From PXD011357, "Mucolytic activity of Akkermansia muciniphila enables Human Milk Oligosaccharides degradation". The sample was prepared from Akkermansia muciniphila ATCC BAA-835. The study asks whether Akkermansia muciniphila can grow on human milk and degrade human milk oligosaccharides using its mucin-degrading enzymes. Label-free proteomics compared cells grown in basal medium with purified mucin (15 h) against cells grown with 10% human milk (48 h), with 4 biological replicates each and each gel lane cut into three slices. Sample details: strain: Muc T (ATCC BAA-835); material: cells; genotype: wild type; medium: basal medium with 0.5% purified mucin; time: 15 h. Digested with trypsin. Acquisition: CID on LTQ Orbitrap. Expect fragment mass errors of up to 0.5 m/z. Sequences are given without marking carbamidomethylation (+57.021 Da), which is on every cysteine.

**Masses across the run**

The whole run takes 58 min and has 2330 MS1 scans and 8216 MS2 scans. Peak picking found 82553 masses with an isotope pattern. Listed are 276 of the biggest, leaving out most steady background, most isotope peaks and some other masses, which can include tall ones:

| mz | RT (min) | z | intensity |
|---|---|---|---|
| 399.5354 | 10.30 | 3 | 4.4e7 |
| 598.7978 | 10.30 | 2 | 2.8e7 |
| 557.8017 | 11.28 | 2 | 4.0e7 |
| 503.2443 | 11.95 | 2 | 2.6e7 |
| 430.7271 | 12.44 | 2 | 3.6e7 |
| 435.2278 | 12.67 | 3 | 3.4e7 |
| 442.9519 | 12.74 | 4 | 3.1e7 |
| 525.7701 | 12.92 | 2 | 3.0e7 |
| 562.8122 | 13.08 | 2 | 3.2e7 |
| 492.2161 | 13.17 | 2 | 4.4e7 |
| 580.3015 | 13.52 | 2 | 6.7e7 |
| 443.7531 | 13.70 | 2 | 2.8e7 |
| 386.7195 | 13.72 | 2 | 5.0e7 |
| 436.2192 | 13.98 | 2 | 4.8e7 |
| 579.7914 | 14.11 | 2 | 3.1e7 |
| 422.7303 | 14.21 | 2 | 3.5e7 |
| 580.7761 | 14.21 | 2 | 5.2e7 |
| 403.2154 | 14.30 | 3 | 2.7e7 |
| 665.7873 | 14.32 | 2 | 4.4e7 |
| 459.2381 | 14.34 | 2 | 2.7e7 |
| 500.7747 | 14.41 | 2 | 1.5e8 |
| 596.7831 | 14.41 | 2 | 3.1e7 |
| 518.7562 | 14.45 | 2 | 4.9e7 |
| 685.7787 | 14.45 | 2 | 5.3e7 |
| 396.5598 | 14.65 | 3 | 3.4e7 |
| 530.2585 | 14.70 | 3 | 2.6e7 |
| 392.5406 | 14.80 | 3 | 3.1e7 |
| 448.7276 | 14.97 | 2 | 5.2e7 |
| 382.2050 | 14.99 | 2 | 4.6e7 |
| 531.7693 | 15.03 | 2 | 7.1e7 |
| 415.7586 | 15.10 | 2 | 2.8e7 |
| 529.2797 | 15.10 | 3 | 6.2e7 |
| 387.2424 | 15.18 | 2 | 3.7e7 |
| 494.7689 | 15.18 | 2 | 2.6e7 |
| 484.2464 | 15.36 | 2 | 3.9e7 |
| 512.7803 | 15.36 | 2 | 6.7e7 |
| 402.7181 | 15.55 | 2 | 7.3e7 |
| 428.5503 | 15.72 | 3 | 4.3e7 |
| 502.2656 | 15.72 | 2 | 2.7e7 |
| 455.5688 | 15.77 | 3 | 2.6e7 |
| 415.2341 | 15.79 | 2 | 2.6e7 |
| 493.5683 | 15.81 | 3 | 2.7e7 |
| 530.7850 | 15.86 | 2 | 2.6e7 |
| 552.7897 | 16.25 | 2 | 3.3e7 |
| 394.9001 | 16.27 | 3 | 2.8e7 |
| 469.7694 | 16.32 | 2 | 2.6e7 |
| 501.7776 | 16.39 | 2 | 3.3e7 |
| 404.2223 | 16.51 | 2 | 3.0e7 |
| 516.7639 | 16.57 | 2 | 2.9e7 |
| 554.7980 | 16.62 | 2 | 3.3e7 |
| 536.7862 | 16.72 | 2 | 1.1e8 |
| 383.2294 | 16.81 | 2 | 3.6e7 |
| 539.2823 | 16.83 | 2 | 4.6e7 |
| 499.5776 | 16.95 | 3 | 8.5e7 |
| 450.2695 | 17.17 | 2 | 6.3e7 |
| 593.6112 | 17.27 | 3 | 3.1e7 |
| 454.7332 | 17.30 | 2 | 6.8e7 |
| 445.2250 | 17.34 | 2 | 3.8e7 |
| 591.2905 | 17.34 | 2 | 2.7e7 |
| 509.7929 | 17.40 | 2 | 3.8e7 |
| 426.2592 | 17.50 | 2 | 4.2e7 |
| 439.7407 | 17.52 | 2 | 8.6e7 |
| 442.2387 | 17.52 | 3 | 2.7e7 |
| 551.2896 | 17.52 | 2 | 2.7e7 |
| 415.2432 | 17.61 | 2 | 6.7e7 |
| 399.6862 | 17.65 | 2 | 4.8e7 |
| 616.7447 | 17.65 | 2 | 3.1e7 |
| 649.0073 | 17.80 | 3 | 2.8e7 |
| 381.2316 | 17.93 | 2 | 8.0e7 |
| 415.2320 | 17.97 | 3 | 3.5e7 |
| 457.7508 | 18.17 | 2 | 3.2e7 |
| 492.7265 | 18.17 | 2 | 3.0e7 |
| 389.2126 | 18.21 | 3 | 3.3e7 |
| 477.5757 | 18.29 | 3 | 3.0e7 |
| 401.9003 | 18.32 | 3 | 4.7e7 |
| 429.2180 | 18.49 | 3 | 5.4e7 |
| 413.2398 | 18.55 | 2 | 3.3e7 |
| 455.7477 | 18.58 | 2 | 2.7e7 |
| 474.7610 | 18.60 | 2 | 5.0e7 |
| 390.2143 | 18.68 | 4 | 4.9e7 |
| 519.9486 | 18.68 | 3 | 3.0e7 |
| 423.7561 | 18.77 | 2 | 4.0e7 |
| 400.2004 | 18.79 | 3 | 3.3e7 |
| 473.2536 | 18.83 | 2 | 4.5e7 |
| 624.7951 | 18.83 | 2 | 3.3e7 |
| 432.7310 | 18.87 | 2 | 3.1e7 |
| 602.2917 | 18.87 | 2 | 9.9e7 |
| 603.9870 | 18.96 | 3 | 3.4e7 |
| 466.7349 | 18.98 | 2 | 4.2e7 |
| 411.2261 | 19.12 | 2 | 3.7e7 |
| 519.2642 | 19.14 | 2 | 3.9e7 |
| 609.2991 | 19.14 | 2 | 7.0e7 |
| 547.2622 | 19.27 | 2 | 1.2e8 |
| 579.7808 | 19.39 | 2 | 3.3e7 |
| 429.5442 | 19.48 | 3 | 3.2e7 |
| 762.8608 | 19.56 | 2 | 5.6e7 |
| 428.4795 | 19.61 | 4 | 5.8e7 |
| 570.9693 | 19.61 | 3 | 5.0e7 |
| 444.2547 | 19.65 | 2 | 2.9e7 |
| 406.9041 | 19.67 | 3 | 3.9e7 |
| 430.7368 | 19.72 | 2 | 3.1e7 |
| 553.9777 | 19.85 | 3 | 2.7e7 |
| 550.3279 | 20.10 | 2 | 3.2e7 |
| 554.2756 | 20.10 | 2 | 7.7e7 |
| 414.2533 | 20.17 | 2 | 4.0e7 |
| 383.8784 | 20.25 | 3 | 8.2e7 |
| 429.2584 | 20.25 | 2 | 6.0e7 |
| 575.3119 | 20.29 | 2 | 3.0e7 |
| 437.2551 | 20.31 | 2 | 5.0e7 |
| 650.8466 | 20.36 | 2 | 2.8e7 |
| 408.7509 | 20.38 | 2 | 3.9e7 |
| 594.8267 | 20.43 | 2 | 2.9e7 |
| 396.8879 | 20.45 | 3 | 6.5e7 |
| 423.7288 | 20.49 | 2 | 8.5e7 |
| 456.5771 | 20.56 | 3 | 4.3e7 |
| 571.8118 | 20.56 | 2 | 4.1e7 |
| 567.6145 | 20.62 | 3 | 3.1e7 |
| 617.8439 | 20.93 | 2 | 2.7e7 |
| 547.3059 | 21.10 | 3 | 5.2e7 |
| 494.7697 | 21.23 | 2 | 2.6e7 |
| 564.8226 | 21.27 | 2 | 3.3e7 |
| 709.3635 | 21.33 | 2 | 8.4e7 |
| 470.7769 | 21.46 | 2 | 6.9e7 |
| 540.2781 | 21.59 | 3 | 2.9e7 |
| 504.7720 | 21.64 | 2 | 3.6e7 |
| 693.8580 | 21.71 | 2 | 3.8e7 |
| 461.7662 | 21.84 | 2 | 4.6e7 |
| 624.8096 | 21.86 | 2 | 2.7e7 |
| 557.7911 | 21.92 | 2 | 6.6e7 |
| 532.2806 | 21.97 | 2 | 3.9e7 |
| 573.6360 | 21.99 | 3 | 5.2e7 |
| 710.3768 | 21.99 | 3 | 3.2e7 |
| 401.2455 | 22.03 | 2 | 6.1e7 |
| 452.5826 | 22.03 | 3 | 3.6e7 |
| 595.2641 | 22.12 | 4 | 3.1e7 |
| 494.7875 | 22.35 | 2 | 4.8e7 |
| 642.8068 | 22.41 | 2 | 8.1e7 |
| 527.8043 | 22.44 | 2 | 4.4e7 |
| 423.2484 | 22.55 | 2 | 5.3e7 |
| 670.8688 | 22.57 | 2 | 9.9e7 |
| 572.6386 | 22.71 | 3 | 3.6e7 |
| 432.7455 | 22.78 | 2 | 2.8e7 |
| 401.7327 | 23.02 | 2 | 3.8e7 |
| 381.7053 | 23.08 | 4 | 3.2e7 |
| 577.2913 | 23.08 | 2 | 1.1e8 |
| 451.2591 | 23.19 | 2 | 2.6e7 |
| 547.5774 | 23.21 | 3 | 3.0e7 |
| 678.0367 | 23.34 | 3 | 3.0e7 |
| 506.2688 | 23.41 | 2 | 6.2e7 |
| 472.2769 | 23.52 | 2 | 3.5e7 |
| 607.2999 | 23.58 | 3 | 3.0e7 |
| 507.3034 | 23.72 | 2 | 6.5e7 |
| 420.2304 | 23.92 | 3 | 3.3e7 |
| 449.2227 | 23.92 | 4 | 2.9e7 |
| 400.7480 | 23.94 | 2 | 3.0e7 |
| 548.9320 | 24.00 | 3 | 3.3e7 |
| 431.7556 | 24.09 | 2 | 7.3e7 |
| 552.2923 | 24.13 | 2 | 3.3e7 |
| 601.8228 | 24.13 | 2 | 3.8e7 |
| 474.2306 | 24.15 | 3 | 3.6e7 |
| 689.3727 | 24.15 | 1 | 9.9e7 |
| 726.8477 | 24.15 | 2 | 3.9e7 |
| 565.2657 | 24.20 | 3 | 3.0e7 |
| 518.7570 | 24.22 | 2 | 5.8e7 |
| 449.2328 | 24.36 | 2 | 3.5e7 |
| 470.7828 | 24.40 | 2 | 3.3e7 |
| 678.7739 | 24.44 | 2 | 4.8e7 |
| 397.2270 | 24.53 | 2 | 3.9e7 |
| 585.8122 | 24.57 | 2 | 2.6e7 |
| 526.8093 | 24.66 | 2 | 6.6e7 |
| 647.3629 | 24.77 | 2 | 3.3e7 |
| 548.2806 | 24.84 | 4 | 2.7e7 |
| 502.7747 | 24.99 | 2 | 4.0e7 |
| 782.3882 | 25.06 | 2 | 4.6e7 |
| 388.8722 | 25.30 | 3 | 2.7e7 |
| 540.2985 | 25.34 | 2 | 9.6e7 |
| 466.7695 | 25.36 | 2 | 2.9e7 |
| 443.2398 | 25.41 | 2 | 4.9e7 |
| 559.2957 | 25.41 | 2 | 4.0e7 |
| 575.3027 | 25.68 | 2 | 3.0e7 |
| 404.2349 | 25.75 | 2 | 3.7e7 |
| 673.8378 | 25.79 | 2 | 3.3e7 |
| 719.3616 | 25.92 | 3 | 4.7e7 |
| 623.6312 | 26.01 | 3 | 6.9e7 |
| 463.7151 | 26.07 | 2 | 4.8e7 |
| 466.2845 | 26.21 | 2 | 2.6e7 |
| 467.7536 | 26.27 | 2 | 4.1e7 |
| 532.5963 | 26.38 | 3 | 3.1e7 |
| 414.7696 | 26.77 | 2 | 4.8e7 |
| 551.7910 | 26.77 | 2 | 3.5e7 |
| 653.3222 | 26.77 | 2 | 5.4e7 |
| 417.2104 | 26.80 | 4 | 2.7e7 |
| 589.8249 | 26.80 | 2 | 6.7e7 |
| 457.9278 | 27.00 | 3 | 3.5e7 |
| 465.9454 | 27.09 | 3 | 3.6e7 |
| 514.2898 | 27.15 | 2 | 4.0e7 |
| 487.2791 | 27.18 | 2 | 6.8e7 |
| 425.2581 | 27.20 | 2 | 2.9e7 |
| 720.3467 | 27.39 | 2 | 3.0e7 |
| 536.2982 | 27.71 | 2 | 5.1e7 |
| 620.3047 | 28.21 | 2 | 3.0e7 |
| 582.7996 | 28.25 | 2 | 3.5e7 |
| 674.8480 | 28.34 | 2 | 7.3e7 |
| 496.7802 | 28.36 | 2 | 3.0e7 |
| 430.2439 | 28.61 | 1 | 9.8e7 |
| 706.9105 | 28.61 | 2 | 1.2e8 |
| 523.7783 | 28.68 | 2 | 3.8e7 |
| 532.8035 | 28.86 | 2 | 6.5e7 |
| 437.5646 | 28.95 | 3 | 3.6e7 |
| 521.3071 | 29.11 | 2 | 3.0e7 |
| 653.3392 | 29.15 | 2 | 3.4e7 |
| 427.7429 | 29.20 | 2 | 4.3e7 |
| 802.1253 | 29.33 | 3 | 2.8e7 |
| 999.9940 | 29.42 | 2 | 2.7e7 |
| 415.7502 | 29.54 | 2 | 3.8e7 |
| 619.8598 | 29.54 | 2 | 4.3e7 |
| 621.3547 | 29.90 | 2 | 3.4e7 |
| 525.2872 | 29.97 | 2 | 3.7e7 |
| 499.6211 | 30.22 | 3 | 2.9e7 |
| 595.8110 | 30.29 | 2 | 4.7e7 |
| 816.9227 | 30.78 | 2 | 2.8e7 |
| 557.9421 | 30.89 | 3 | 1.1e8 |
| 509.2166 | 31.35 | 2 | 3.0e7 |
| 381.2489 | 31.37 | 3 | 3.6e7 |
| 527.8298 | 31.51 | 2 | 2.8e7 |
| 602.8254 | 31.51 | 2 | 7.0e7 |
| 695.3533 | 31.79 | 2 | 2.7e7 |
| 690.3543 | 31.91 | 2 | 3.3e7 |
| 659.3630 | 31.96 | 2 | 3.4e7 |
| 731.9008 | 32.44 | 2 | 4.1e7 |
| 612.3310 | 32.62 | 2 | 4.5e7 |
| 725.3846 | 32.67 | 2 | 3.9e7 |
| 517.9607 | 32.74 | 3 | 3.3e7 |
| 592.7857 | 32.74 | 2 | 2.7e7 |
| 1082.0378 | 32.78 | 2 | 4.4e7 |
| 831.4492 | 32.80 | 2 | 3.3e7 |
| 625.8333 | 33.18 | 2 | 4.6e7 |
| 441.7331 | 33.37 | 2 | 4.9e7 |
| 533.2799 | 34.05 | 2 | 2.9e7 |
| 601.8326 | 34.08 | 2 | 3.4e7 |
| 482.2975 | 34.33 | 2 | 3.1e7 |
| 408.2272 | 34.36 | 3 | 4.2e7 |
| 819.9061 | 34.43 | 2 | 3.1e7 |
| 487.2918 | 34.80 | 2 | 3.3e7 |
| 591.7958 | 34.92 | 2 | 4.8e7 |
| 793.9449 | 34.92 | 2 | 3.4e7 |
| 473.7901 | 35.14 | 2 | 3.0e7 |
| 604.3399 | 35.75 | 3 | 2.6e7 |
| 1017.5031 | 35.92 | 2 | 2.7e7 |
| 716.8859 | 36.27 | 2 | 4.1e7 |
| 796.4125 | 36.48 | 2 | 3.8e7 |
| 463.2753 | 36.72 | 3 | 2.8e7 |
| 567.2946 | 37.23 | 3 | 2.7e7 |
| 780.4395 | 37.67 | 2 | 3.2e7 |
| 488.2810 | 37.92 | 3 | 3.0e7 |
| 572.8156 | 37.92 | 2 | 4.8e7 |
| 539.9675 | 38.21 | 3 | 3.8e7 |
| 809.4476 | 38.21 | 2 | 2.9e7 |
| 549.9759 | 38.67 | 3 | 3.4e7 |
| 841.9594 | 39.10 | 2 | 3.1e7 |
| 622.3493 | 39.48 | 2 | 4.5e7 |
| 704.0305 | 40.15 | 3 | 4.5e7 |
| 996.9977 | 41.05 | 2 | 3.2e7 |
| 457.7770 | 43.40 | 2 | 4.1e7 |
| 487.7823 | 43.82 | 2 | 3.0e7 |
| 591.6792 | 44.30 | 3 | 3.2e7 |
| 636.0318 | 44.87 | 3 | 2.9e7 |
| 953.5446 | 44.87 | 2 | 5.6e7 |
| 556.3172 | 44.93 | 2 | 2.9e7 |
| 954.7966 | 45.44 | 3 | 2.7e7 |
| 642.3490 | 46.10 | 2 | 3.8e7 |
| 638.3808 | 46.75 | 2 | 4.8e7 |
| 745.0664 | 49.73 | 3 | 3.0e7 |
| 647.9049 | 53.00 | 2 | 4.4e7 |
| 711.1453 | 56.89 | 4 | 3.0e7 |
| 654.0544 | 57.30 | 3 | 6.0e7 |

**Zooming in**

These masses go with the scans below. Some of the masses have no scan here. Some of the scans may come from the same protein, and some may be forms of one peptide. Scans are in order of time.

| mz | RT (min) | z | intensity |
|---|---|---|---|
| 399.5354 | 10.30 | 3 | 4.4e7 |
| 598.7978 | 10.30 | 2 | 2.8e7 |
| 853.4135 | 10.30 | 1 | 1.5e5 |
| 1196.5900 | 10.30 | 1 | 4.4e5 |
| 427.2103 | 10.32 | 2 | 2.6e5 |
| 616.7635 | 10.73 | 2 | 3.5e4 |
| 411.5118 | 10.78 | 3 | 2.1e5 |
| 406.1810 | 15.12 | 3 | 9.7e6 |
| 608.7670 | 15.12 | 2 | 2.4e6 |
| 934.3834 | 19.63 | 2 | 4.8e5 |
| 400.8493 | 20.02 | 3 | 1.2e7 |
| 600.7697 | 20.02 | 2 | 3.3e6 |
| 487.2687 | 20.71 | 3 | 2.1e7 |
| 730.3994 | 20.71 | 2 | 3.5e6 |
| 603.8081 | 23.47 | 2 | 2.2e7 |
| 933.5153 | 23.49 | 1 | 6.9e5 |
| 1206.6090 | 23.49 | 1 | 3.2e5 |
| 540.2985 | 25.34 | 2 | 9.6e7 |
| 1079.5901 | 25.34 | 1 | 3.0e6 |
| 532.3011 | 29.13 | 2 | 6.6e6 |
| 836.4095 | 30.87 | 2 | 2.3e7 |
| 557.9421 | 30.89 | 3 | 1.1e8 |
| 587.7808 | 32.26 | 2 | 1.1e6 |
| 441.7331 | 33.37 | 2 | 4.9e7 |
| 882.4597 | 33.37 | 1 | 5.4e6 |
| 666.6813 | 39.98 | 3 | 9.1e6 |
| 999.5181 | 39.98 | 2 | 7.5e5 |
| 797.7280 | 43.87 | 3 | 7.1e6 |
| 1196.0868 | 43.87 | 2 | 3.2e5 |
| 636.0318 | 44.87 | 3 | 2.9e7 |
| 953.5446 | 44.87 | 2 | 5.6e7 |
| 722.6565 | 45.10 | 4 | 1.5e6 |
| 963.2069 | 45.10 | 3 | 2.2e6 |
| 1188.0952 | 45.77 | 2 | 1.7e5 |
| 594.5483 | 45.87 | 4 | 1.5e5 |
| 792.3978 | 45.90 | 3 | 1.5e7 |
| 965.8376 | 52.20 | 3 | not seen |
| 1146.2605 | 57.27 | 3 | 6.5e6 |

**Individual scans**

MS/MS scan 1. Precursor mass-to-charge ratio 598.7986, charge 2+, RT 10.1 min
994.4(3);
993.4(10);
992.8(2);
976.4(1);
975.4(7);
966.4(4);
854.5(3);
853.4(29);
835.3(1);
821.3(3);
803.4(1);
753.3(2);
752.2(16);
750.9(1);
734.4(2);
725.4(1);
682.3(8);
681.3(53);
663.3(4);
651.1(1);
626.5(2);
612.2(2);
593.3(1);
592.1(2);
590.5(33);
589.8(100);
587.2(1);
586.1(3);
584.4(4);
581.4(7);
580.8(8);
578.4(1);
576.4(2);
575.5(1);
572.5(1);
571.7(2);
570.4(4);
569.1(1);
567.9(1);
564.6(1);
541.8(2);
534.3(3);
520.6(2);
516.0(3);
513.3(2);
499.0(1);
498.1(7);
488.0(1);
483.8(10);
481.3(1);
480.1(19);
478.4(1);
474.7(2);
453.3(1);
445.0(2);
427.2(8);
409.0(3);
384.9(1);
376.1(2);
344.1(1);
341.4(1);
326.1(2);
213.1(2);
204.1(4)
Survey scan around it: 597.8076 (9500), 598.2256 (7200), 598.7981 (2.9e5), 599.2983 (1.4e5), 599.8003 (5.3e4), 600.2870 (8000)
Shortlist:
1. ETITAPAHGDGK, almost certain, 99%
From: Elongation factor G (fusA, B2UMU2)
Fragment assignments: y_2 (204.1), y_7 (681.3), y_8 (752.2), y_9 (853.4), y_10 (966.4), y_10^2 (483.8), y_11^2 (534.3), b_4 (445.0), b_8 (821.3), b_10 (993.4), y_7-H2O (663.3), y_8-H2O (734.4), b_4-H2O (427.2), b_5-H2O (498.1), b_10-H2O (975.4), prec-H2O^2 (589.8), b_5-H2O iso1 (499.0), y_7 iso1 (682.3), y_8 iso1 (753.3), y_9 iso1 (854.5), b_10-H2O iso1 (976.4), b_10 iso1 (994.4)

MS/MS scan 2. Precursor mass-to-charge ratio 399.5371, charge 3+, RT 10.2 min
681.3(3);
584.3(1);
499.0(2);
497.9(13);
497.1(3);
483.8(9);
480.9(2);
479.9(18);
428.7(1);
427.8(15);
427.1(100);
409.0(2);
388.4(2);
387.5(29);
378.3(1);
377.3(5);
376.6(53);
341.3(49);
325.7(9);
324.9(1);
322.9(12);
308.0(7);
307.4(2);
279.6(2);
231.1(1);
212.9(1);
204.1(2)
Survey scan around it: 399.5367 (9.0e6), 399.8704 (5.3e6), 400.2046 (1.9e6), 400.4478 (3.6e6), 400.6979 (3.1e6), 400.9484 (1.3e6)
Shortlist:
1. ETITAPAHGDGK, almost certain, 99%
From: Elongation factor G (fusA, B2UMU2)
Fragment assignments: y_6 (584.3), y_7 (681.3), y_7^2 (341.3), y_8^2 (376.6), y_9^2 (427.1), y_10^2 (483.8), y_10^3 (322.9), b_6^2 (307.4), b_10^2 (497.1)

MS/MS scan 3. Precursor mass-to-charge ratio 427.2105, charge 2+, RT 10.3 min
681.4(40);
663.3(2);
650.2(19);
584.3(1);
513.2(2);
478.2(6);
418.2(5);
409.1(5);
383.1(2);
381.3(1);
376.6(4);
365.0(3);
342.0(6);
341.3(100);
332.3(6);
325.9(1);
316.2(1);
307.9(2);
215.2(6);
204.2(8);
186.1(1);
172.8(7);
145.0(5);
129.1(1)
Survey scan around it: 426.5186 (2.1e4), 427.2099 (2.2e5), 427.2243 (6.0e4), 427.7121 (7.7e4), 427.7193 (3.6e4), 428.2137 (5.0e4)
Relative to scan 1, the neutral mass is about 343.18 Da lighter. The two peak together, so the shorter may have broken off the longer in the ion source. Recurring here: scan 1's y_2 and y_7. Moved by the same mass: scan 1's b_8 to 478.2 (b_5 here), b_10 to 650.2 (b_7 here).
Shortlist:
1. TAPAHGDGK, almost certain, 99%
From: Elongation factor G (fusA, B2UMU2)
Fragment assignments: y_2 (204.2), y_5 (513.2), y_7 (681.4), b_5 (478.2), b_7 (650.2), y_7-H2O^2 (332.3), a_2 (145.0), b_4 or y_7^2 (341.3), prec-H2O^2 (418.2)

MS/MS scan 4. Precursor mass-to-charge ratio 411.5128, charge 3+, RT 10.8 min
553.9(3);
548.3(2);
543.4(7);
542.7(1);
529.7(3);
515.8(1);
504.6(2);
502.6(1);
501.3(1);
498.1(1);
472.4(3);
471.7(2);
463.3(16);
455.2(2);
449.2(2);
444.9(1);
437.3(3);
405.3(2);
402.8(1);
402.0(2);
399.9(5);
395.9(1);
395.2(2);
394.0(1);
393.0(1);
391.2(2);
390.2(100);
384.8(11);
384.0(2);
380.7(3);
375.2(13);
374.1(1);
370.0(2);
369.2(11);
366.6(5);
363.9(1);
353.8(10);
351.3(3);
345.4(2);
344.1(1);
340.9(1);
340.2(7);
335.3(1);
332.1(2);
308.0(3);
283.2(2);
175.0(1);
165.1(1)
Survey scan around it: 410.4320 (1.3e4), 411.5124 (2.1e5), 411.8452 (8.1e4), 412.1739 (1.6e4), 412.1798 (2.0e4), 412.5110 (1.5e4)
Shortlist:
1. M(+15.99)CFVNKM(+15.99)DR, almost certain, 99%
From: Elongation factor G (fusA, B2UMU2)
Fragment assignments: y_4^2 (283.2), y_5^2 (340.2), y_8^2 (543.4), b_2 (308.0), b_7^2 (472.4), b_8^2 (529.7), y_7^2 or b_7-H2O^2 (463.3)

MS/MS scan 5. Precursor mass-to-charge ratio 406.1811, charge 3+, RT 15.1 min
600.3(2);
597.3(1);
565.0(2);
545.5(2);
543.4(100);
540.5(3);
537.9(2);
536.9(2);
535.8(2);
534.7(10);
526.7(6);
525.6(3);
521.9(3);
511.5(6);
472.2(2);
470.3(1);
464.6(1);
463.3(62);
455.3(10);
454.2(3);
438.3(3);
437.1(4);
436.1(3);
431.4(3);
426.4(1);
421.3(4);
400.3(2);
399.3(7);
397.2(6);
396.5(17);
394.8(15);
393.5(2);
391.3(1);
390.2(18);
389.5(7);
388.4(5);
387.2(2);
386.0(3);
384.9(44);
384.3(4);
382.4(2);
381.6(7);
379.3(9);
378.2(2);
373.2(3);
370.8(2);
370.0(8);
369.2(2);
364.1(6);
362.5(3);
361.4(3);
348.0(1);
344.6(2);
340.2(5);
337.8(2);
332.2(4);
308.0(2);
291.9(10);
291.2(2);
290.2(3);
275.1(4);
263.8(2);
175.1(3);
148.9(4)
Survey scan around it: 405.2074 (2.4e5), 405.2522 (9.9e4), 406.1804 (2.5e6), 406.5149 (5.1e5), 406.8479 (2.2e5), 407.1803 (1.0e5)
Shortlist:
1. MCFVNKM(+15.99)DR, almost certain, 98%
From: Elongation factor G (fusA, B2UMU2)
Fragment assignments: y_1 (175.1), y_2 (290.2), y_3 (437.1), y_7^2 (463.3), y_8^2 (543.4), b_2 (291.9), b_7-H2O^2 (455.3), y_8-H2O^2 or y_8-NH3^2 (534.7)

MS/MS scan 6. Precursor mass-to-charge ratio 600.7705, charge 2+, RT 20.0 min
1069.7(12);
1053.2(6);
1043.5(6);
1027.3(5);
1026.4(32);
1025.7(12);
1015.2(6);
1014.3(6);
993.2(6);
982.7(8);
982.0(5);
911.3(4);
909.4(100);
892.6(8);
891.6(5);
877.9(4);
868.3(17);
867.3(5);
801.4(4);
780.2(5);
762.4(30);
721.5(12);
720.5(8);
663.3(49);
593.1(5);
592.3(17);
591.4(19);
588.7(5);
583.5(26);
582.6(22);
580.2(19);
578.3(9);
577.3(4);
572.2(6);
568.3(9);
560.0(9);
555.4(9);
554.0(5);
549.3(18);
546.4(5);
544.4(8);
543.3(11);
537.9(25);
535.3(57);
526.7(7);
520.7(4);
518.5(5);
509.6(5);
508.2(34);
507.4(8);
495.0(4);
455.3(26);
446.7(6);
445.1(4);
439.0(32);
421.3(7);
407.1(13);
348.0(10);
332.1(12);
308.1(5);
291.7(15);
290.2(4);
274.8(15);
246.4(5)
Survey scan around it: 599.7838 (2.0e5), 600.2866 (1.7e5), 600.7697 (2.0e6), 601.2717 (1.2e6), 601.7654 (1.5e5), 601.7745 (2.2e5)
Relative to scan 5, the neutral mass is about 16.00 Da lighter. Recurring here: scan 5's y_2. Moved by the same mass, divided by the ion's charge: that scan's y_7^2 to 455.3, y_8^2 to 535.3.
Shortlist:
1. MCFVNKMDR, almost certain, 99%
From: Elongation factor G (fusA, B2UMU2)
Fragment assignments: y_2 (290.2), y_4 (549.3), y_5 (663.3), y_5^2 (332.1), y_6 (762.4), y_7 (909.4), y_7^2 (455.3), y_8^2 (535.3), b_3 (439.0), b_6 (780.2), b_7 (911.3), b_8 (1026.4), y_7-NH3 (892.6), b_8 iso1 (1027.3)

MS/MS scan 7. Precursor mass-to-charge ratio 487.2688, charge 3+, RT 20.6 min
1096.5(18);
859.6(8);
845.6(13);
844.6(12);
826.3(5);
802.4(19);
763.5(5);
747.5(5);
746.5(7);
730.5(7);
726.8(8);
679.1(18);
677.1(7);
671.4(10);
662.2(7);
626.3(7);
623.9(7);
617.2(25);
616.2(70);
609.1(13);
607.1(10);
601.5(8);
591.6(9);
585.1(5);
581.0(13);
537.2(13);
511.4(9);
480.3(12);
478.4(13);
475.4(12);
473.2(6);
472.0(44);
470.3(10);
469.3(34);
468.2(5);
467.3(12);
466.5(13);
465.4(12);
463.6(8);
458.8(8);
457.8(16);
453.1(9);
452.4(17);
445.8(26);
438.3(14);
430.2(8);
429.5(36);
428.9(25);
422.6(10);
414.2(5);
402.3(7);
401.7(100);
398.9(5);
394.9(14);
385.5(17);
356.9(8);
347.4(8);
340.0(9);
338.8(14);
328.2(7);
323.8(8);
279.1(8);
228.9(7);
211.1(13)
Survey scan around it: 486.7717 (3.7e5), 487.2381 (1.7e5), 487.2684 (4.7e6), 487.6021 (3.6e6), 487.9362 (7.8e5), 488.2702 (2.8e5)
Shortlist:
1. VEADIGKPQIAYR, highly likely, 90%
From: Elongation factor G (fusA, B2UMU2)
Fragment assignments: y_7^2 (438.3), y_10^2 (581.0), y_11^2 (616.2), b_6 (585.1), b_9^2 (469.3), b_2-H2O (211.1)

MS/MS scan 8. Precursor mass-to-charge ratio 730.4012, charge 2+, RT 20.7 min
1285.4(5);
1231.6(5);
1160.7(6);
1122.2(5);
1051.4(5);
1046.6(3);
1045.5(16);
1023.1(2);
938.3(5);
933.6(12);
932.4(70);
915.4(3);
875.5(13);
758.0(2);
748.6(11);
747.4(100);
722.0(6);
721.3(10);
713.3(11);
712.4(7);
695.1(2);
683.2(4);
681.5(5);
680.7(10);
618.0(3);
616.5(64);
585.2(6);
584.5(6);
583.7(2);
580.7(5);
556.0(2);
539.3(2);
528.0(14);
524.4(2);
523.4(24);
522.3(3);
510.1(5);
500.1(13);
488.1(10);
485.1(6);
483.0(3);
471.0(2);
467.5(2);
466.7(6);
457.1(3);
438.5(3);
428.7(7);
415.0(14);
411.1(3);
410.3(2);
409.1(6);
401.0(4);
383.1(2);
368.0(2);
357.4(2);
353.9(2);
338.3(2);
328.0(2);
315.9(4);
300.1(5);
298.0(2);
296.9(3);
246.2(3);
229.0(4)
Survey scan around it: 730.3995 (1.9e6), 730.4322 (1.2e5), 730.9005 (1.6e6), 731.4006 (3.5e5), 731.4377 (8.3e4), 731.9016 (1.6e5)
Same neutral mass as scan 7, at another charge and at about the same time. Shared peaks include that scan's b_6, y_10^2 and y_11^2.
Shortlist:
1. VEADIGKPQIAYR, almost certain, 99%
From: Elongation factor G (fusA, B2UMU2)
Fragment assignments: y_3 (409.1), y_4 (522.3), y_6 (747.4), y_7 (875.5), y_8 (932.4), y_8^2 (466.7), y_9 (1045.5), y_9^2 (523.4), y_10 (1160.7), y_10^2 (580.7), y_11 (1231.6), y_11^2 (616.5), y_12^2 (680.7), b_2 (229.0), b_3 (300.1), b_4 (415.0), b_5 (528.0), b_6 (585.2), b_7 (713.3), b_9 (938.3), b_10 (1051.4), y_8-NH3 (915.4), b_5-H2O (510.1), a_5 (500.1), prec-H2O^2 (721.3), y_3 iso1 (410.3), y_6 iso1 (748.6), y_8 iso1 (933.6), y_9 iso1 (1046.6)

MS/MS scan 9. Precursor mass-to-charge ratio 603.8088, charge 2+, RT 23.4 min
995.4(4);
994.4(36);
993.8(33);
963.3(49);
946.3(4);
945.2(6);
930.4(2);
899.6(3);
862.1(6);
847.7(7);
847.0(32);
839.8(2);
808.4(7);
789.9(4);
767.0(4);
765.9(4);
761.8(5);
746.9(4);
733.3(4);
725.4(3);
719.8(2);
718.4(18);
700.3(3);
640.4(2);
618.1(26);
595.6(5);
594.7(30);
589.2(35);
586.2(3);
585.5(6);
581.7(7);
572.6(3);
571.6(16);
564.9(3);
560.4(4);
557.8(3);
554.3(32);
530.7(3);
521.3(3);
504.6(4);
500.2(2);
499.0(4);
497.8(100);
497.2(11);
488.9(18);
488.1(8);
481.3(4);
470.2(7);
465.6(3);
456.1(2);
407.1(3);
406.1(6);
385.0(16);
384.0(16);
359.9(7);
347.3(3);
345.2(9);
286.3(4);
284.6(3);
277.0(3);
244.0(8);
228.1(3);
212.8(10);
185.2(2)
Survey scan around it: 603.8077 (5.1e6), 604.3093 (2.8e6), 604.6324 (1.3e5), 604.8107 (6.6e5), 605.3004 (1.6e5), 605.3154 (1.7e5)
Shortlist:
1. VLM(+15.99)EEPFTPK, almost certain, 99%
From: Elongation factor G (fusA, B2UMU2)
Fragment assignments: y_2 (244.0), y_3 (345.2), y_5 (589.2), y_6 (718.4), y_7 (847.0), y_8 (994.4), y_8^2 (497.8), y_9^2 (554.3), b_2 (212.8), b_5 (618.1), b_8 (963.3), y_6-H2O (700.3), a_2 (185.2), b_4 or y_8-H2O^2 (488.9), prec-H2O^2 (594.7), y_8 iso1 (995.4)

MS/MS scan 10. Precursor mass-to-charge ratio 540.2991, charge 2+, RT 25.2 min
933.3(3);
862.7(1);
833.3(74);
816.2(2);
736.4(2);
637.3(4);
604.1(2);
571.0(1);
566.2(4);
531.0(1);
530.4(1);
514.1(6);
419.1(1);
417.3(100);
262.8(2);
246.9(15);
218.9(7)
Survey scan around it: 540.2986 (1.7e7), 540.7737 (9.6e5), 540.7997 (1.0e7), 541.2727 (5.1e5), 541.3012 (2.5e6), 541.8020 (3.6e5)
Shortlist:
1. FVPVAGGSAFK, almost certain, 99%
From: Elongation factor G (fusA, B2UMU2)
Fragment assignments: y_6 (566.2), y_7 (637.3), y_9 (833.3), y_9^2 (417.3), b_2 (246.9), b_5 (514.1), b_10 (933.3), y_9-NH3 (816.2), a_2 (218.9)

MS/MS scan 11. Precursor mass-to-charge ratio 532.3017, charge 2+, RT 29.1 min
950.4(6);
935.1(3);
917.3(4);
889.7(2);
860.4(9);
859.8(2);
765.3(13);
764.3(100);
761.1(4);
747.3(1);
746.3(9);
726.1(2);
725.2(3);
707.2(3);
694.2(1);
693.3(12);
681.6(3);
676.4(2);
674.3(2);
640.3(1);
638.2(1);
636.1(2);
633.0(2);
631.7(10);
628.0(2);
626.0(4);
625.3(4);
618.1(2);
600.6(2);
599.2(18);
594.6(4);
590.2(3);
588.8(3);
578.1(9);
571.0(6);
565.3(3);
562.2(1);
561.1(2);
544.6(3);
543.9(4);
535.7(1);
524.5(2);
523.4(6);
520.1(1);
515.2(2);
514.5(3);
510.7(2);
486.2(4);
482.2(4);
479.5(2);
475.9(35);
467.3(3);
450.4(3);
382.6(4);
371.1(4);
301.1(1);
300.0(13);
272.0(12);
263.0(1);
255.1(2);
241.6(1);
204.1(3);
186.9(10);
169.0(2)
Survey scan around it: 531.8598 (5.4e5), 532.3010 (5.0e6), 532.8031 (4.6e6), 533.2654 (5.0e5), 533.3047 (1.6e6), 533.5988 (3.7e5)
Shortlist:
1. LWADKFVGK, almost certain, 99%
From: Elongation factor G (fusA, B2UMU2)
Fragment assignments: y_2 (204.1), y_5 (578.1), y_6 (693.3), y_7 (764.3), y_7^2 (382.6), y_8 (950.4), y_8^2 (475.9), b_2 (300.0), b_3 (371.1), b_4 (486.2), b_6 (761.1), b_7 (860.4), b_8 (917.3), y_2-NH3 (186.9), y_7-H2O (746.3), a_2 (272.0), prec-H2O^2 (523.4), y_6 iso1 (694.2), y_7 iso1 (765.3)

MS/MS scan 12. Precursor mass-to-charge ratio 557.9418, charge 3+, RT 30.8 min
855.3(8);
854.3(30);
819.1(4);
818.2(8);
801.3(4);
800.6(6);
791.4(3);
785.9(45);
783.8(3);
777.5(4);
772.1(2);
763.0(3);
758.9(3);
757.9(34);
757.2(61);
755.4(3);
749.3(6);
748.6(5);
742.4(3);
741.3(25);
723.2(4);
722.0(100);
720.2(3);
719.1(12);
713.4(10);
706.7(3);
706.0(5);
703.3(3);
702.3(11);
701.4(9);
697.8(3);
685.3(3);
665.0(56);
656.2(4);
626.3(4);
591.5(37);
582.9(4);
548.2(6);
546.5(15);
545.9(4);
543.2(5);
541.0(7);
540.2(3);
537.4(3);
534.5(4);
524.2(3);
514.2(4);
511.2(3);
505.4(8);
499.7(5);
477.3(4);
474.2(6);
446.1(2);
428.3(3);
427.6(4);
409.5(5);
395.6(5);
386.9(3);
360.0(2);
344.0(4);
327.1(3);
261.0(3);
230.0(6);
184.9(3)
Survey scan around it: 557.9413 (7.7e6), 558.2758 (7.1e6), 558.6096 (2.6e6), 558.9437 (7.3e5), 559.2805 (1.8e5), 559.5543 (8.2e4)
Shortlist:
1. TGANFNNVLDDIHNK, almost certain, 99%
From: Elongation factor G (fusA, B2UMU2)
Fragment assignments: y_2 (261.0), y_4 (511.2), y_5 (626.3), y_6 (741.3), y_7 (854.3), y_7^2 (427.6), y_10^2 (591.5), y_11^2 (665.0), y_12^2 (722.0), y_13^2 (757.2), y_13^3 (505.4), y_14^2 (785.9), b_3 (230.0), b_4 (344.0), b_7 (719.1), b_8 (818.2), b_7 iso1 (720.2), y_6 iso1 (742.4), b_8 iso1 (819.1), y_7 iso1 (855.3)

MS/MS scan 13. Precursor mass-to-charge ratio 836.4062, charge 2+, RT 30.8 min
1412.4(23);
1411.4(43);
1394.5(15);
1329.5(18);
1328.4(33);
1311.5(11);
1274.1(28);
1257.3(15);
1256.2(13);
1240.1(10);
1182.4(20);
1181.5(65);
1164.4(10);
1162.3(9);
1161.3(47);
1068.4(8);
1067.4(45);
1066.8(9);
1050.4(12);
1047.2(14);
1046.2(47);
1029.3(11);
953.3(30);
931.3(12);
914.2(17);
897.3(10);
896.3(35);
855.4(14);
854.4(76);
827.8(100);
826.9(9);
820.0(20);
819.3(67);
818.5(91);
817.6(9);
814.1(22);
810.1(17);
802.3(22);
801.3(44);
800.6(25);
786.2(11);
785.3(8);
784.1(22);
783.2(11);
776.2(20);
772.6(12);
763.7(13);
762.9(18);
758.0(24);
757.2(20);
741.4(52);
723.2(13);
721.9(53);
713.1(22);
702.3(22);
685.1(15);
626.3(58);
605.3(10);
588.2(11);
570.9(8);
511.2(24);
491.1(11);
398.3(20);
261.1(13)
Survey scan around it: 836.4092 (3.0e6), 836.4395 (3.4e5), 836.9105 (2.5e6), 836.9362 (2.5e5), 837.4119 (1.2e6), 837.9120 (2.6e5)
The same neutral mass as scan 12, in a different charge state and at about the same time. Shared peaks include scan 12's y_2, y_4, y_5, y_6, y_7, y_12^2 and y_13^2.
Shortlist:
1. TGANFNNVLDDIHNK, almost certain, 99%
From: Elongation factor G (fusA, B2UMU2)
Fragment assignments: y_2 (261.1), y_3 (398.3), y_4 (511.2), y_5 (626.3), y_6 (741.4), y_7 (854.4), y_8 (953.3), y_9 (1067.4), y_10 (1181.5), y_11 (1328.4), y_12^2 (721.9), y_13^2 (757.2), b_5 (491.1), b_6 (605.3), b_9 (931.3), b_10 (1046.2), b_11 (1161.3), b_13 (1411.4), y_6-H2O (723.2), y_9-NH3 (1050.4), y_10-NH3 (1164.4), y_11-NH3 (1311.5), b_6-NH3 (588.2), b_7-NH3 (702.3), b_8-NH3 (801.3), b_10-NH3 (1029.3), b_13-NH3 (1394.5), prec-H2O^2 (827.8), b_8-NH3 iso1 (802.3), y_7 iso1 (855.4), b_10 iso1 (1047.2), y_9 iso1 (1068.4), b_11 iso1 (1162.3), y_10 iso1 (1182.4), y_11 iso1 (1329.5), b_13 iso1 (1412.4)

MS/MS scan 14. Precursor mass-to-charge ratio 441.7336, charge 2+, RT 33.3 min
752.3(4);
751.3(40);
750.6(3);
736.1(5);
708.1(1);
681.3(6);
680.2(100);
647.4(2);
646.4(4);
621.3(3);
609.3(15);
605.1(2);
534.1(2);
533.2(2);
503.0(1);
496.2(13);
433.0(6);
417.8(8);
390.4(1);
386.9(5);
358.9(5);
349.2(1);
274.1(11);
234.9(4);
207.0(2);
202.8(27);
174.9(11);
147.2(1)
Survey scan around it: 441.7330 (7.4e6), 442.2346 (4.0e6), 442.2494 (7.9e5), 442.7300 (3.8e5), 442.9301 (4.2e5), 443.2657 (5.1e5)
Shortlist:
1. MAAIFAMK, almost certain, 99%
From: Elongation factor G (fusA, B2UMU2)
Fragment assignments: y_4 (496.2), y_5 (609.3), y_6 (680.2), y_7 (751.3), b_2 (202.8), b_3 (274.1), b_4 (386.9), b_5 (534.1), b_6 (605.1), b_7 (736.1), a_2 (174.9), y_6 iso1 (681.3), y_7 iso1 (752.3)

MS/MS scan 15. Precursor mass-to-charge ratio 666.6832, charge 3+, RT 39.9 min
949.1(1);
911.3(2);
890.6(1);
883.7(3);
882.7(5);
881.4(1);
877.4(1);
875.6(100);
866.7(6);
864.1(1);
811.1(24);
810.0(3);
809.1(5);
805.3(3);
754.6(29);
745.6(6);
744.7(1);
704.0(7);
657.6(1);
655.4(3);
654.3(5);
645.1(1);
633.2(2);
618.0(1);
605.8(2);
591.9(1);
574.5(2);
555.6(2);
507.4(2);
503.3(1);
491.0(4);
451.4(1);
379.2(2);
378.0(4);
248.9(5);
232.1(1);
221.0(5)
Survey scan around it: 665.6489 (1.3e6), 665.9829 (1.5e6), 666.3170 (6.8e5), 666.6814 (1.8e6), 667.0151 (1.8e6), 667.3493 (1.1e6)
Shortlist:
1. TFEITATDDAKPMVLAFK, highly likely, 90%
From: Elongation factor G (fusA, B2UMU2)
Fragment assignments: y_7 (805.3), y_13^2 (704.0), y_14^2 (754.6), y_15^2 (811.1), y_16^2 (875.6), b_2 (248.9), b_3 (378.0), b_4 (491.0), a_2 (221.0)

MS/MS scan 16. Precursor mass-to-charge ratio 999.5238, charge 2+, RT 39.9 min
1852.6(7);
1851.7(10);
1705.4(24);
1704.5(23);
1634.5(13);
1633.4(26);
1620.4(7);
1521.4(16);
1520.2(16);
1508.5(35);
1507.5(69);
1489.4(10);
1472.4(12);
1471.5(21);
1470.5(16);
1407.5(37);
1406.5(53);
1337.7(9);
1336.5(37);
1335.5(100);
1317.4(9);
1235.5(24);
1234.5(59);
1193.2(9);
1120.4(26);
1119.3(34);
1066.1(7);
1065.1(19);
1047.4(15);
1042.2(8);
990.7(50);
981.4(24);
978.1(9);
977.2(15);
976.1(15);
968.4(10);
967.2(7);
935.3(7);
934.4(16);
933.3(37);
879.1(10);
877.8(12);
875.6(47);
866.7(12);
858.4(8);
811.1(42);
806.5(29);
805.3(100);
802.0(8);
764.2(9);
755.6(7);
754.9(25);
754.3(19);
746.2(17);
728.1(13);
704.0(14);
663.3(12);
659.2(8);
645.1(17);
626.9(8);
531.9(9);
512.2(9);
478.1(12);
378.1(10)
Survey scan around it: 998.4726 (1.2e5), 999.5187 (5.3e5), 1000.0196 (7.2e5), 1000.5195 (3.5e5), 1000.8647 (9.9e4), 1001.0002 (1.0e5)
Same neutral mass as scan 15, in a different charge state and at about the same time. Shared peaks include scan 15's b_3, y_7, y_13^2, y_14^2, y_15^2 and y_16^2.
Shortlist:
1. TFEITATDDAKPMVLAFK, almost certain, 99%
From: Elongation factor G (fusA, B2UMU2)
Fragment assignments: y_4 (478.1), y_7 (805.3), y_8 (933.3), y_10 (1119.3), y_11 (1234.5), y_12 (1335.5), y_13 (1406.5), y_13^2 (704.0), y_14 (1507.5), y_14^2 (754.3), y_15^2 (811.1), y_16^2 (875.6), b_3 (378.1), b_6 (663.3), b_7 (764.2), b_10 (1065.1), b_11 (1193.2), b_15 (1633.4), b_16 (1704.5), b_17 (1851.7), y_12-H2O (1317.4), y_12-H2O^2 (659.2), b_6-H2O (645.1), b_7-H2O (746.2), b_9-H2O (976.1), b_10-H2O (1047.4), prec-H2O^2 (990.7), y_7 iso1 (806.5), y_8 iso1 (934.4), b_10 iso1 (1066.1), y_10 iso1 (1120.4), y_11 iso1 (1235.5), y_12 iso1 (1336.5), y_13 iso1 (1407.5), y_14 iso1 (1508.5), b_15 iso1 (1634.5), b_16 iso1 (1705.4), b_17 iso1 (1852.6)

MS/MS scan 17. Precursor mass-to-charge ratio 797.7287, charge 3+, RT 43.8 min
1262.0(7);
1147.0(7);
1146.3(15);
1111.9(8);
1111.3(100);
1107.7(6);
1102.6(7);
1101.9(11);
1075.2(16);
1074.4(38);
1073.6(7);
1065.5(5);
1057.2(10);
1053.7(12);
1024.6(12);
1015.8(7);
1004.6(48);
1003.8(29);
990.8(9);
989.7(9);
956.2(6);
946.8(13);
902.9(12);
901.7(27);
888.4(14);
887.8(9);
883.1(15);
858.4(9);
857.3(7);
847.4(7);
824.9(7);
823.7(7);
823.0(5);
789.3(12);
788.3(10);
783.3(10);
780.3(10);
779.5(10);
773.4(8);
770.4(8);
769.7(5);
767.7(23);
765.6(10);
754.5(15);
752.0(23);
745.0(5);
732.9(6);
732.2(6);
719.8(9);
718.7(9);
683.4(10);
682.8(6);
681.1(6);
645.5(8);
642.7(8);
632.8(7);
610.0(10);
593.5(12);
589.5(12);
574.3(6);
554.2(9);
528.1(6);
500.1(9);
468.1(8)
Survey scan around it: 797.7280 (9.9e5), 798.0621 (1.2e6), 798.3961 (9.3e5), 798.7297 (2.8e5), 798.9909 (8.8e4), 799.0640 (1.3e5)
Relative to scan 9, this peptide measures about 1184.56 Da heavier. The peaks in common include that scan's y_5, y_7 and y_9^2.
Shortlist:
1. VADVDDELAEKVLM(+15.99)EEPFTPK, almost certain, 99%
From: Elongation factor G (fusA, B2UMU2)
Fragment assignments: y_5 (589.5), y_7 (847.4), y_9 (1107.7), y_9^2 (554.2), y_16^2 (946.8), y_18^2 (1053.7), y_19^2 (1111.3), b_5 (500.1), b_8 (857.3), b_11^2 (593.5), b_19^2 (1074.4), b_19-H2O^2 (1065.5)

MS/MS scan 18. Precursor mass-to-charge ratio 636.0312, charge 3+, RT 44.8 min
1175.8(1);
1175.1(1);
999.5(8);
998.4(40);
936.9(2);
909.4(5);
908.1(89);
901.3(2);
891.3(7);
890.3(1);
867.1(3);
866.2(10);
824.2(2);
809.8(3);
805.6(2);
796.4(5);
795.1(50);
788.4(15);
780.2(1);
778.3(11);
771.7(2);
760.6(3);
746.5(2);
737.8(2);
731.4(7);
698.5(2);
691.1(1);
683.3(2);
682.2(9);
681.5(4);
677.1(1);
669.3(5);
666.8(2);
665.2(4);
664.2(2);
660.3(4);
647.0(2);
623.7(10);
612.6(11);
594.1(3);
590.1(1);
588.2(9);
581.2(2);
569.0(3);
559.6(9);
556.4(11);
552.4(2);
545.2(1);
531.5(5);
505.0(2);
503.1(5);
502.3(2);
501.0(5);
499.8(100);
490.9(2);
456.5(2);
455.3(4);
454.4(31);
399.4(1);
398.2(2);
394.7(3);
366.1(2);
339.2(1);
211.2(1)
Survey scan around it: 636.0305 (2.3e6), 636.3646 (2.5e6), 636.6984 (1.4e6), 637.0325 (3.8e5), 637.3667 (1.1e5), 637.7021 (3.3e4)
Shortlist:
1. LGANAAAILIPIGAEDQLR, almost certain, 99%
From: Elongation factor G (fusA, B2UMU2)
Fragment assignments: y_5 (660.3), y_6 (731.4), y_7 (788.4), y_7^2 (394.7), y_9 (998.4), y_9^2 (499.8), y_10^2 (556.4), y_11^2 (612.6), y_12^2 (669.3), b_8 (682.2), b_10^2 (454.4), b_12^2 (559.6), b_13^2 (588.2), b_14^2 (623.7), b_18^2 (866.2), b_8-H2O (664.2), b_8 iso1 (683.3), y_9 iso1 (999.5)

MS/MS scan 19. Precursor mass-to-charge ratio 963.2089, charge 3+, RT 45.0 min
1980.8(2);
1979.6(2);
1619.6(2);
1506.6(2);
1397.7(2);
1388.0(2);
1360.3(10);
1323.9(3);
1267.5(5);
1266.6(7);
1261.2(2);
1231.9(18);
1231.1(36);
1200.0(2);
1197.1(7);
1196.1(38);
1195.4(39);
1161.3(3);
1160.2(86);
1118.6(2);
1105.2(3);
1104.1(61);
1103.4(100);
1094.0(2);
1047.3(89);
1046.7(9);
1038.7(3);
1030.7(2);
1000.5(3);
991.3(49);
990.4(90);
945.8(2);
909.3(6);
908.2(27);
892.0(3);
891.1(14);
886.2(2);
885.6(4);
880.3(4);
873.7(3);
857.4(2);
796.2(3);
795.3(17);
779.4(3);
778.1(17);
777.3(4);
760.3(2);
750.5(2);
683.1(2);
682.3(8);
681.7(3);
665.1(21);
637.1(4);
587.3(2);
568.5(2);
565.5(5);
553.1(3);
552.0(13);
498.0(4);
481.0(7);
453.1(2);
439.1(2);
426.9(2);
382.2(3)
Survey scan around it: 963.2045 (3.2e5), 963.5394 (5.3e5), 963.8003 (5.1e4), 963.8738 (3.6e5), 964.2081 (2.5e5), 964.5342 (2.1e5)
Compared with scan 18, this peptide measures about 981.53 Da heavier. The peaks in common include that scan's b_8. Shifted by that mass, divided by the ion's charge: scan 18's y_7^2 to 885.6 (y_16^2 here), y_9^2 to 990.4 (y_18^2 here), y_10^2 to 1047.3 (y_19^2 here), y_11^2 to 1103.4 (y_20^2 here), y_12^2 to 1160.2 (y_21^2 here).
Shortlist:
1. LGANAAAILIPIGAEDQLRGQIDVVNQK, almost certain, 99%
From: Elongation factor G (fusA, B2UMU2)
Fragment assignments: y_5 (587.3), y_9 (1000.5), y_12 (1397.7), y_16^2 (885.6), y_18^2 (990.4), y_19^2 (1047.3), y_20^2 (1103.4), y_21^2 (1160.2), y_22^2 (1195.4), y_23^2 (1231.1), y_24^2 (1266.6), y_25^2 (1323.9), y_27^2 (1388.0), b_5 (426.9), b_6 (498.0), b_8 (682.3), b_9 (795.3), b_10 (908.2), b_12 (1118.6), b_6-NH3 (481.0), b_7-NH3 (552.0), b_8-NH3 (665.1), b_9-H2O (777.3), a_10 (880.3), b_7-NH3 iso1 (553.1), b_8 iso1 (683.1), b_9 iso1 (796.2), b_10 iso1 (909.3)

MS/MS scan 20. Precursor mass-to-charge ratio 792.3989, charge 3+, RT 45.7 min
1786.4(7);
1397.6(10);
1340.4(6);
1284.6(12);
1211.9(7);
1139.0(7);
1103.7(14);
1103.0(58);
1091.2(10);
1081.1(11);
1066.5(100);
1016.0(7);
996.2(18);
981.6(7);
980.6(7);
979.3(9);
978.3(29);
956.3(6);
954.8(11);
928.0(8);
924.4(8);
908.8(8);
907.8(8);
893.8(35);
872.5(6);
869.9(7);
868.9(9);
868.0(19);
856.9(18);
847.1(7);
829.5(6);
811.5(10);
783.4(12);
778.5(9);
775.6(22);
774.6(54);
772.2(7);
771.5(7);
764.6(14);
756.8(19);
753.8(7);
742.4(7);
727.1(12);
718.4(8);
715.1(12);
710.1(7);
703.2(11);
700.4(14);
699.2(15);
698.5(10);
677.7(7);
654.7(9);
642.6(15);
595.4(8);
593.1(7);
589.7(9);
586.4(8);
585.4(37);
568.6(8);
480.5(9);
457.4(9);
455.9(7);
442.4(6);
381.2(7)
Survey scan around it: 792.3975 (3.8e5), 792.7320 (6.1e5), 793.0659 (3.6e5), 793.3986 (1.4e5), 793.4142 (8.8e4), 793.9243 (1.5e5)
Against scan 17, the neutral mass is about 15.99 Da lighter. Recurring here: that scan's b_11^2 and y_7. Shifted by that mass, divided by the ion's charge: that scan's b_19^2 to 1066.5, y_9 to 1091.2, y_19^2 to 1103.0.
Shortlist:
1. VADVDDELAEKVLMEEPFTPK, almost certain, 99%
From: Elongation factor G (fusA, B2UMU2)
Fragment assignments: y_6 (718.4), y_7 (847.1), y_8 (978.3), y_9 (1091.2), y_17^2 (996.2), y_19^2 (1103.0), y_20^2 (1139.0), b_9 (928.0), b_11^2 (593.1), b_12 (1284.6), b_12^2 (642.6), b_13 (1397.6), b_13^2 (699.2), b_14^2 (764.6), b_15^2 (829.5), b_16 (1786.4), b_16^2 (893.8), b_18^2 (1016.0), b_19^2 (1066.5), y_12-H2O^2 (715.1), y_8 iso1 (979.3)

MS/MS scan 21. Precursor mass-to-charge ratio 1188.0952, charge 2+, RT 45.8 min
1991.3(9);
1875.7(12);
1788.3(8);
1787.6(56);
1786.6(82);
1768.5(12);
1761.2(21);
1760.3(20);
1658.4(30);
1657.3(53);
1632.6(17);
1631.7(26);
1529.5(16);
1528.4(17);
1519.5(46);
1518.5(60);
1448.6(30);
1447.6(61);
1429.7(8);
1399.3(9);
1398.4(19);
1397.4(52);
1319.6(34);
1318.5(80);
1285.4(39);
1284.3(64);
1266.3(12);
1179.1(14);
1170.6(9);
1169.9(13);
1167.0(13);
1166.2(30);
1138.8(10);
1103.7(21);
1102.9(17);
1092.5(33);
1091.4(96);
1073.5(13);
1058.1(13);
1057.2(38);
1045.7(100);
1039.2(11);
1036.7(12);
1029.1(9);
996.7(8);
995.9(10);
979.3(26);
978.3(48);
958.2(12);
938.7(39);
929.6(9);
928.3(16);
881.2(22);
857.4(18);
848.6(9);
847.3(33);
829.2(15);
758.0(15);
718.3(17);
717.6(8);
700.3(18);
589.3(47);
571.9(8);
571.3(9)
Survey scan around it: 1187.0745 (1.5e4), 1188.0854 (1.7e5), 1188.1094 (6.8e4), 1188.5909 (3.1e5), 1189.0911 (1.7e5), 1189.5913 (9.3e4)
The same neutral mass as scan 20, at another charge and at about the same time. Shared peaks include scan 20's b_13, b_16, y_6, y_7, y_8, y_9, y_17^2 and y_19^2.
Shortlist:
1. VADVDDELAEKVLMEEPFTPK, almost certain, 99%
From: Elongation factor G (fusA, B2UMU2)
Fragment assignments: y_5 (589.3), y_6 (718.3), y_7 (847.3), y_8 (978.3), y_9 (1091.4), y_11 (1318.5), y_12 (1447.6), y_13 (1518.5), y_14 (1631.7), y_16 (1875.7), y_16^2 (938.7), y_17^2 (995.9), y_18^2 (1045.7), y_19^2 (1102.9), b_8 (857.4), b_9 (928.3), b_10 (1057.2), b_12 (1284.3), b_13 (1397.4), b_14 (1528.4), b_16 (1786.6), y_6-H2O (700.3), y_12-H2O (1429.7), b_10-H2O (1039.2), b_16-H2O (1768.5), prec-H2O^2 (1179.1), y_8 iso1 (979.3), b_10 iso1 (1058.1), y_9 iso1 (1092.5), b_12 iso1 (1285.4), y_11 iso1 (1319.6), b_13 iso1 (1398.4), y_12 iso1 (1448.6), y_13 iso1 (1519.5), b_14 iso1 (1529.5), y_14 iso1 (1632.6), b_16 iso1 (1787.6)

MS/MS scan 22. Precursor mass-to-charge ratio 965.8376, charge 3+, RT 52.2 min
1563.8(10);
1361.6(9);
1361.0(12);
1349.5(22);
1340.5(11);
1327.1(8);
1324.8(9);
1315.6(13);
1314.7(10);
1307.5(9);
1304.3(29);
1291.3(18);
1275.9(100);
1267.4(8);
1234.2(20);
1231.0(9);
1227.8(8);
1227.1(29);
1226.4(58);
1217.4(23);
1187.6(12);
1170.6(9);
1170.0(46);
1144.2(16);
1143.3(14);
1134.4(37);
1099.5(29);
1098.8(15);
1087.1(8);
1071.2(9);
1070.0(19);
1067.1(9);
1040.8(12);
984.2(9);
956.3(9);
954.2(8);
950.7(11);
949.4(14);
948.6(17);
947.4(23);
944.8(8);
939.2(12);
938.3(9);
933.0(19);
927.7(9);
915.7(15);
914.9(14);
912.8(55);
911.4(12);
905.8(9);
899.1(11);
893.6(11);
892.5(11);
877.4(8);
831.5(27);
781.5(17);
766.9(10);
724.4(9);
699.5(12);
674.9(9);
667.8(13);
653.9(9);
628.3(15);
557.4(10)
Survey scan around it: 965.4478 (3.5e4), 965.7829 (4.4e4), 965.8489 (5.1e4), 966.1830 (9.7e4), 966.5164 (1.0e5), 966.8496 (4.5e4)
Shortlist:
1. IIQIQADQHTDIDAVYSGDIAAIVGLR, highly likely, 90%
From: Elongation factor G (fusA, B2UMU2)
Fragment assignments: y_5 (557.4), y_6 (628.3), y_7 (699.5), y_9 (927.7), b_15^2 (831.5), b_16^2 (912.8), b_20^2 (1099.5), b_21^2 (1134.4), b_22^2 (1170.0), b_23^2 (1226.4), b_24^2 (1275.9), b_26^2 (1361.6), b_8-H2O (892.5), b_24-H2O^2 (1267.4)

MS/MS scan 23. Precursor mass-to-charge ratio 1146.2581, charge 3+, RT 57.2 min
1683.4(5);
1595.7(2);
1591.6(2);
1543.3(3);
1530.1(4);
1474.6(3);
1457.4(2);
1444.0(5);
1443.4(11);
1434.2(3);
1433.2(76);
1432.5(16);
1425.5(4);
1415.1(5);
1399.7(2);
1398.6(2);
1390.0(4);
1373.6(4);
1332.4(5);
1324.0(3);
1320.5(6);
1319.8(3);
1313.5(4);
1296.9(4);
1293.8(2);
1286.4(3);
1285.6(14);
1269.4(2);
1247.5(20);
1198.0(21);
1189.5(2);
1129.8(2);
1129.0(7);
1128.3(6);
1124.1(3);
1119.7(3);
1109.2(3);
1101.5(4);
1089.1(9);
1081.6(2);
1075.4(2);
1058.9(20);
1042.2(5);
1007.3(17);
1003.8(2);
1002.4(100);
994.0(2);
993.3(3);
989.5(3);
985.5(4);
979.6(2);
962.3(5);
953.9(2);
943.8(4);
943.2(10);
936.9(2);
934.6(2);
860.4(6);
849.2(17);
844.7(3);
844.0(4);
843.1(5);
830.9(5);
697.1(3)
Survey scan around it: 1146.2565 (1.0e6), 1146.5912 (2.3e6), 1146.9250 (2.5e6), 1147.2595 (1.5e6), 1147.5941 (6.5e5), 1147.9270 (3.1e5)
Shortlist:
1. GVQFLLDAVVDYLPSPVETVPAHAESTLDPEK, highly likely, 90%
From: Elongation factor G (fusA, B2UMU2)
Fragment assignments: y_9 (989.5), y_19^2 (1002.4), y_20^2 (1058.9), y_22^2 (1198.0), y_23^2 (1247.5), y_26^2 (1390.0), b_9 (943.2), b_12 (1320.5), b_16-H2O^2 or b_16-NH3^2 (849.2)

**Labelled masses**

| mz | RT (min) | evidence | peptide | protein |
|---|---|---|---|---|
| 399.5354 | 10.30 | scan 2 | ETITAPAHGDGK | fusA |
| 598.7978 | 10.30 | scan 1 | ETITAPAHGDGK | fusA |
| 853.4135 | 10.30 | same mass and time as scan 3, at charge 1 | TAPAHGDGK | fusA |
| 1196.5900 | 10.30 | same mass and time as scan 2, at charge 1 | ETITAPAHGDGK | fusA |
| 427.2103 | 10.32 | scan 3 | TAPAHGDGK | fusA |
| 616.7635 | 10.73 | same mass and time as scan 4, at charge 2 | M(+15.99)CFVNKM(+15.99)DR | fusA |
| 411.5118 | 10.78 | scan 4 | M(+15.99)CFVNKM(+15.99)DR | fusA |
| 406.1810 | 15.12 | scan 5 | MCFVNKM(+15.99)DR | fusA |
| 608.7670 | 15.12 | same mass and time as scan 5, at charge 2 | MCFVNKM(+15.99)DR | fusA |
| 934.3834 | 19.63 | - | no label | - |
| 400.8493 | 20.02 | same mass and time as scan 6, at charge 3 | MCFVNKMDR | fusA |
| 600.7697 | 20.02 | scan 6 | MCFVNKMDR | fusA |
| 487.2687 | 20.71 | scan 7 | VEADIGKPQIAYR | fusA |
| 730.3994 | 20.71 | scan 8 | VEADIGKPQIAYR | fusA |
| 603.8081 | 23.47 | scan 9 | VLM(+15.99)EEPFTPK | fusA |
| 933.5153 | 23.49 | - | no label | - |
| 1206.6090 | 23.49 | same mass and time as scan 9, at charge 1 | VLM(+15.99)EEPFTPK | fusA |
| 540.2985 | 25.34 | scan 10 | FVPVAGGSAFK | fusA |
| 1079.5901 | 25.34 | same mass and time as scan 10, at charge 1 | FVPVAGGSAFK | fusA |
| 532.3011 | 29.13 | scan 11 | LWADKFVGK | fusA |
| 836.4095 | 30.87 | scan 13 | TGANFNNVLDDIHNK | fusA |
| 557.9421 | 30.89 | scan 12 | TGANFNNVLDDIHNK | fusA |
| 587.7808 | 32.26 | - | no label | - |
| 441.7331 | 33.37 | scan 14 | MAAIFAMK | fusA |
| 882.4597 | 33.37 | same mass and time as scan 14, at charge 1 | MAAIFAMK | fusA |
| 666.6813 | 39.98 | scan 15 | TFEITATDDAKPMVLAFK | fusA |
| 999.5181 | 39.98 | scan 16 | TFEITATDDAKPMVLAFK | fusA |
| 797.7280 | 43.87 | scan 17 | VADVDDELAEKVLM(+15.99)EEPFTPK | fusA |
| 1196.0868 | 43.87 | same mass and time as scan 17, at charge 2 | VADVDDELAEKVLM(+15.99)EEPFTPK | fusA |
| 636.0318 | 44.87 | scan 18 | LGANAAAILIPIGAEDQLR | fusA |
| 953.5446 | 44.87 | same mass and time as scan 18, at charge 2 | LGANAAAILIPIGAEDQLR | fusA |
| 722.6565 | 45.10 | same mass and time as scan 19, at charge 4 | LGANAAAILIPIGAEDQLRGQIDVVNQK | fusA |
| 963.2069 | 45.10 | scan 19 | LGANAAAILIPIGAEDQLRGQIDVVNQK | fusA |
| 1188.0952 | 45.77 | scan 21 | VADVDDELAEKVLMEEPFTPK | fusA |
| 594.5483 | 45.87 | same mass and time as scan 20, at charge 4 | VADVDDELAEKVLMEEPFTPK | fusA |
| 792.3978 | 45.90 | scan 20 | VADVDDELAEKVLMEEPFTPK | fusA |
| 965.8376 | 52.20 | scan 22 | IIQIQADQHTDIDAVYSGDIAAIVGLR | fusA |
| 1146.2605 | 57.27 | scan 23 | GVQFLLDAVVDYLPSPVETVPAHAESTLDPEK | fusA |

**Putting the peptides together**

- Scans 1, 2, 3, 4, 5, 6, 7, 8, 9, 10, 11, 12, 13, 14, 15, 16, 17, 18, 19, 20, 21, 22 and 23: 15 peptides of Elongation factor G (fusA, B2UMU2). These scans cover residues 152-203, 241-261, 276-286, 289-347, 378-404, 494-518 and 606-613 of its 715 residues.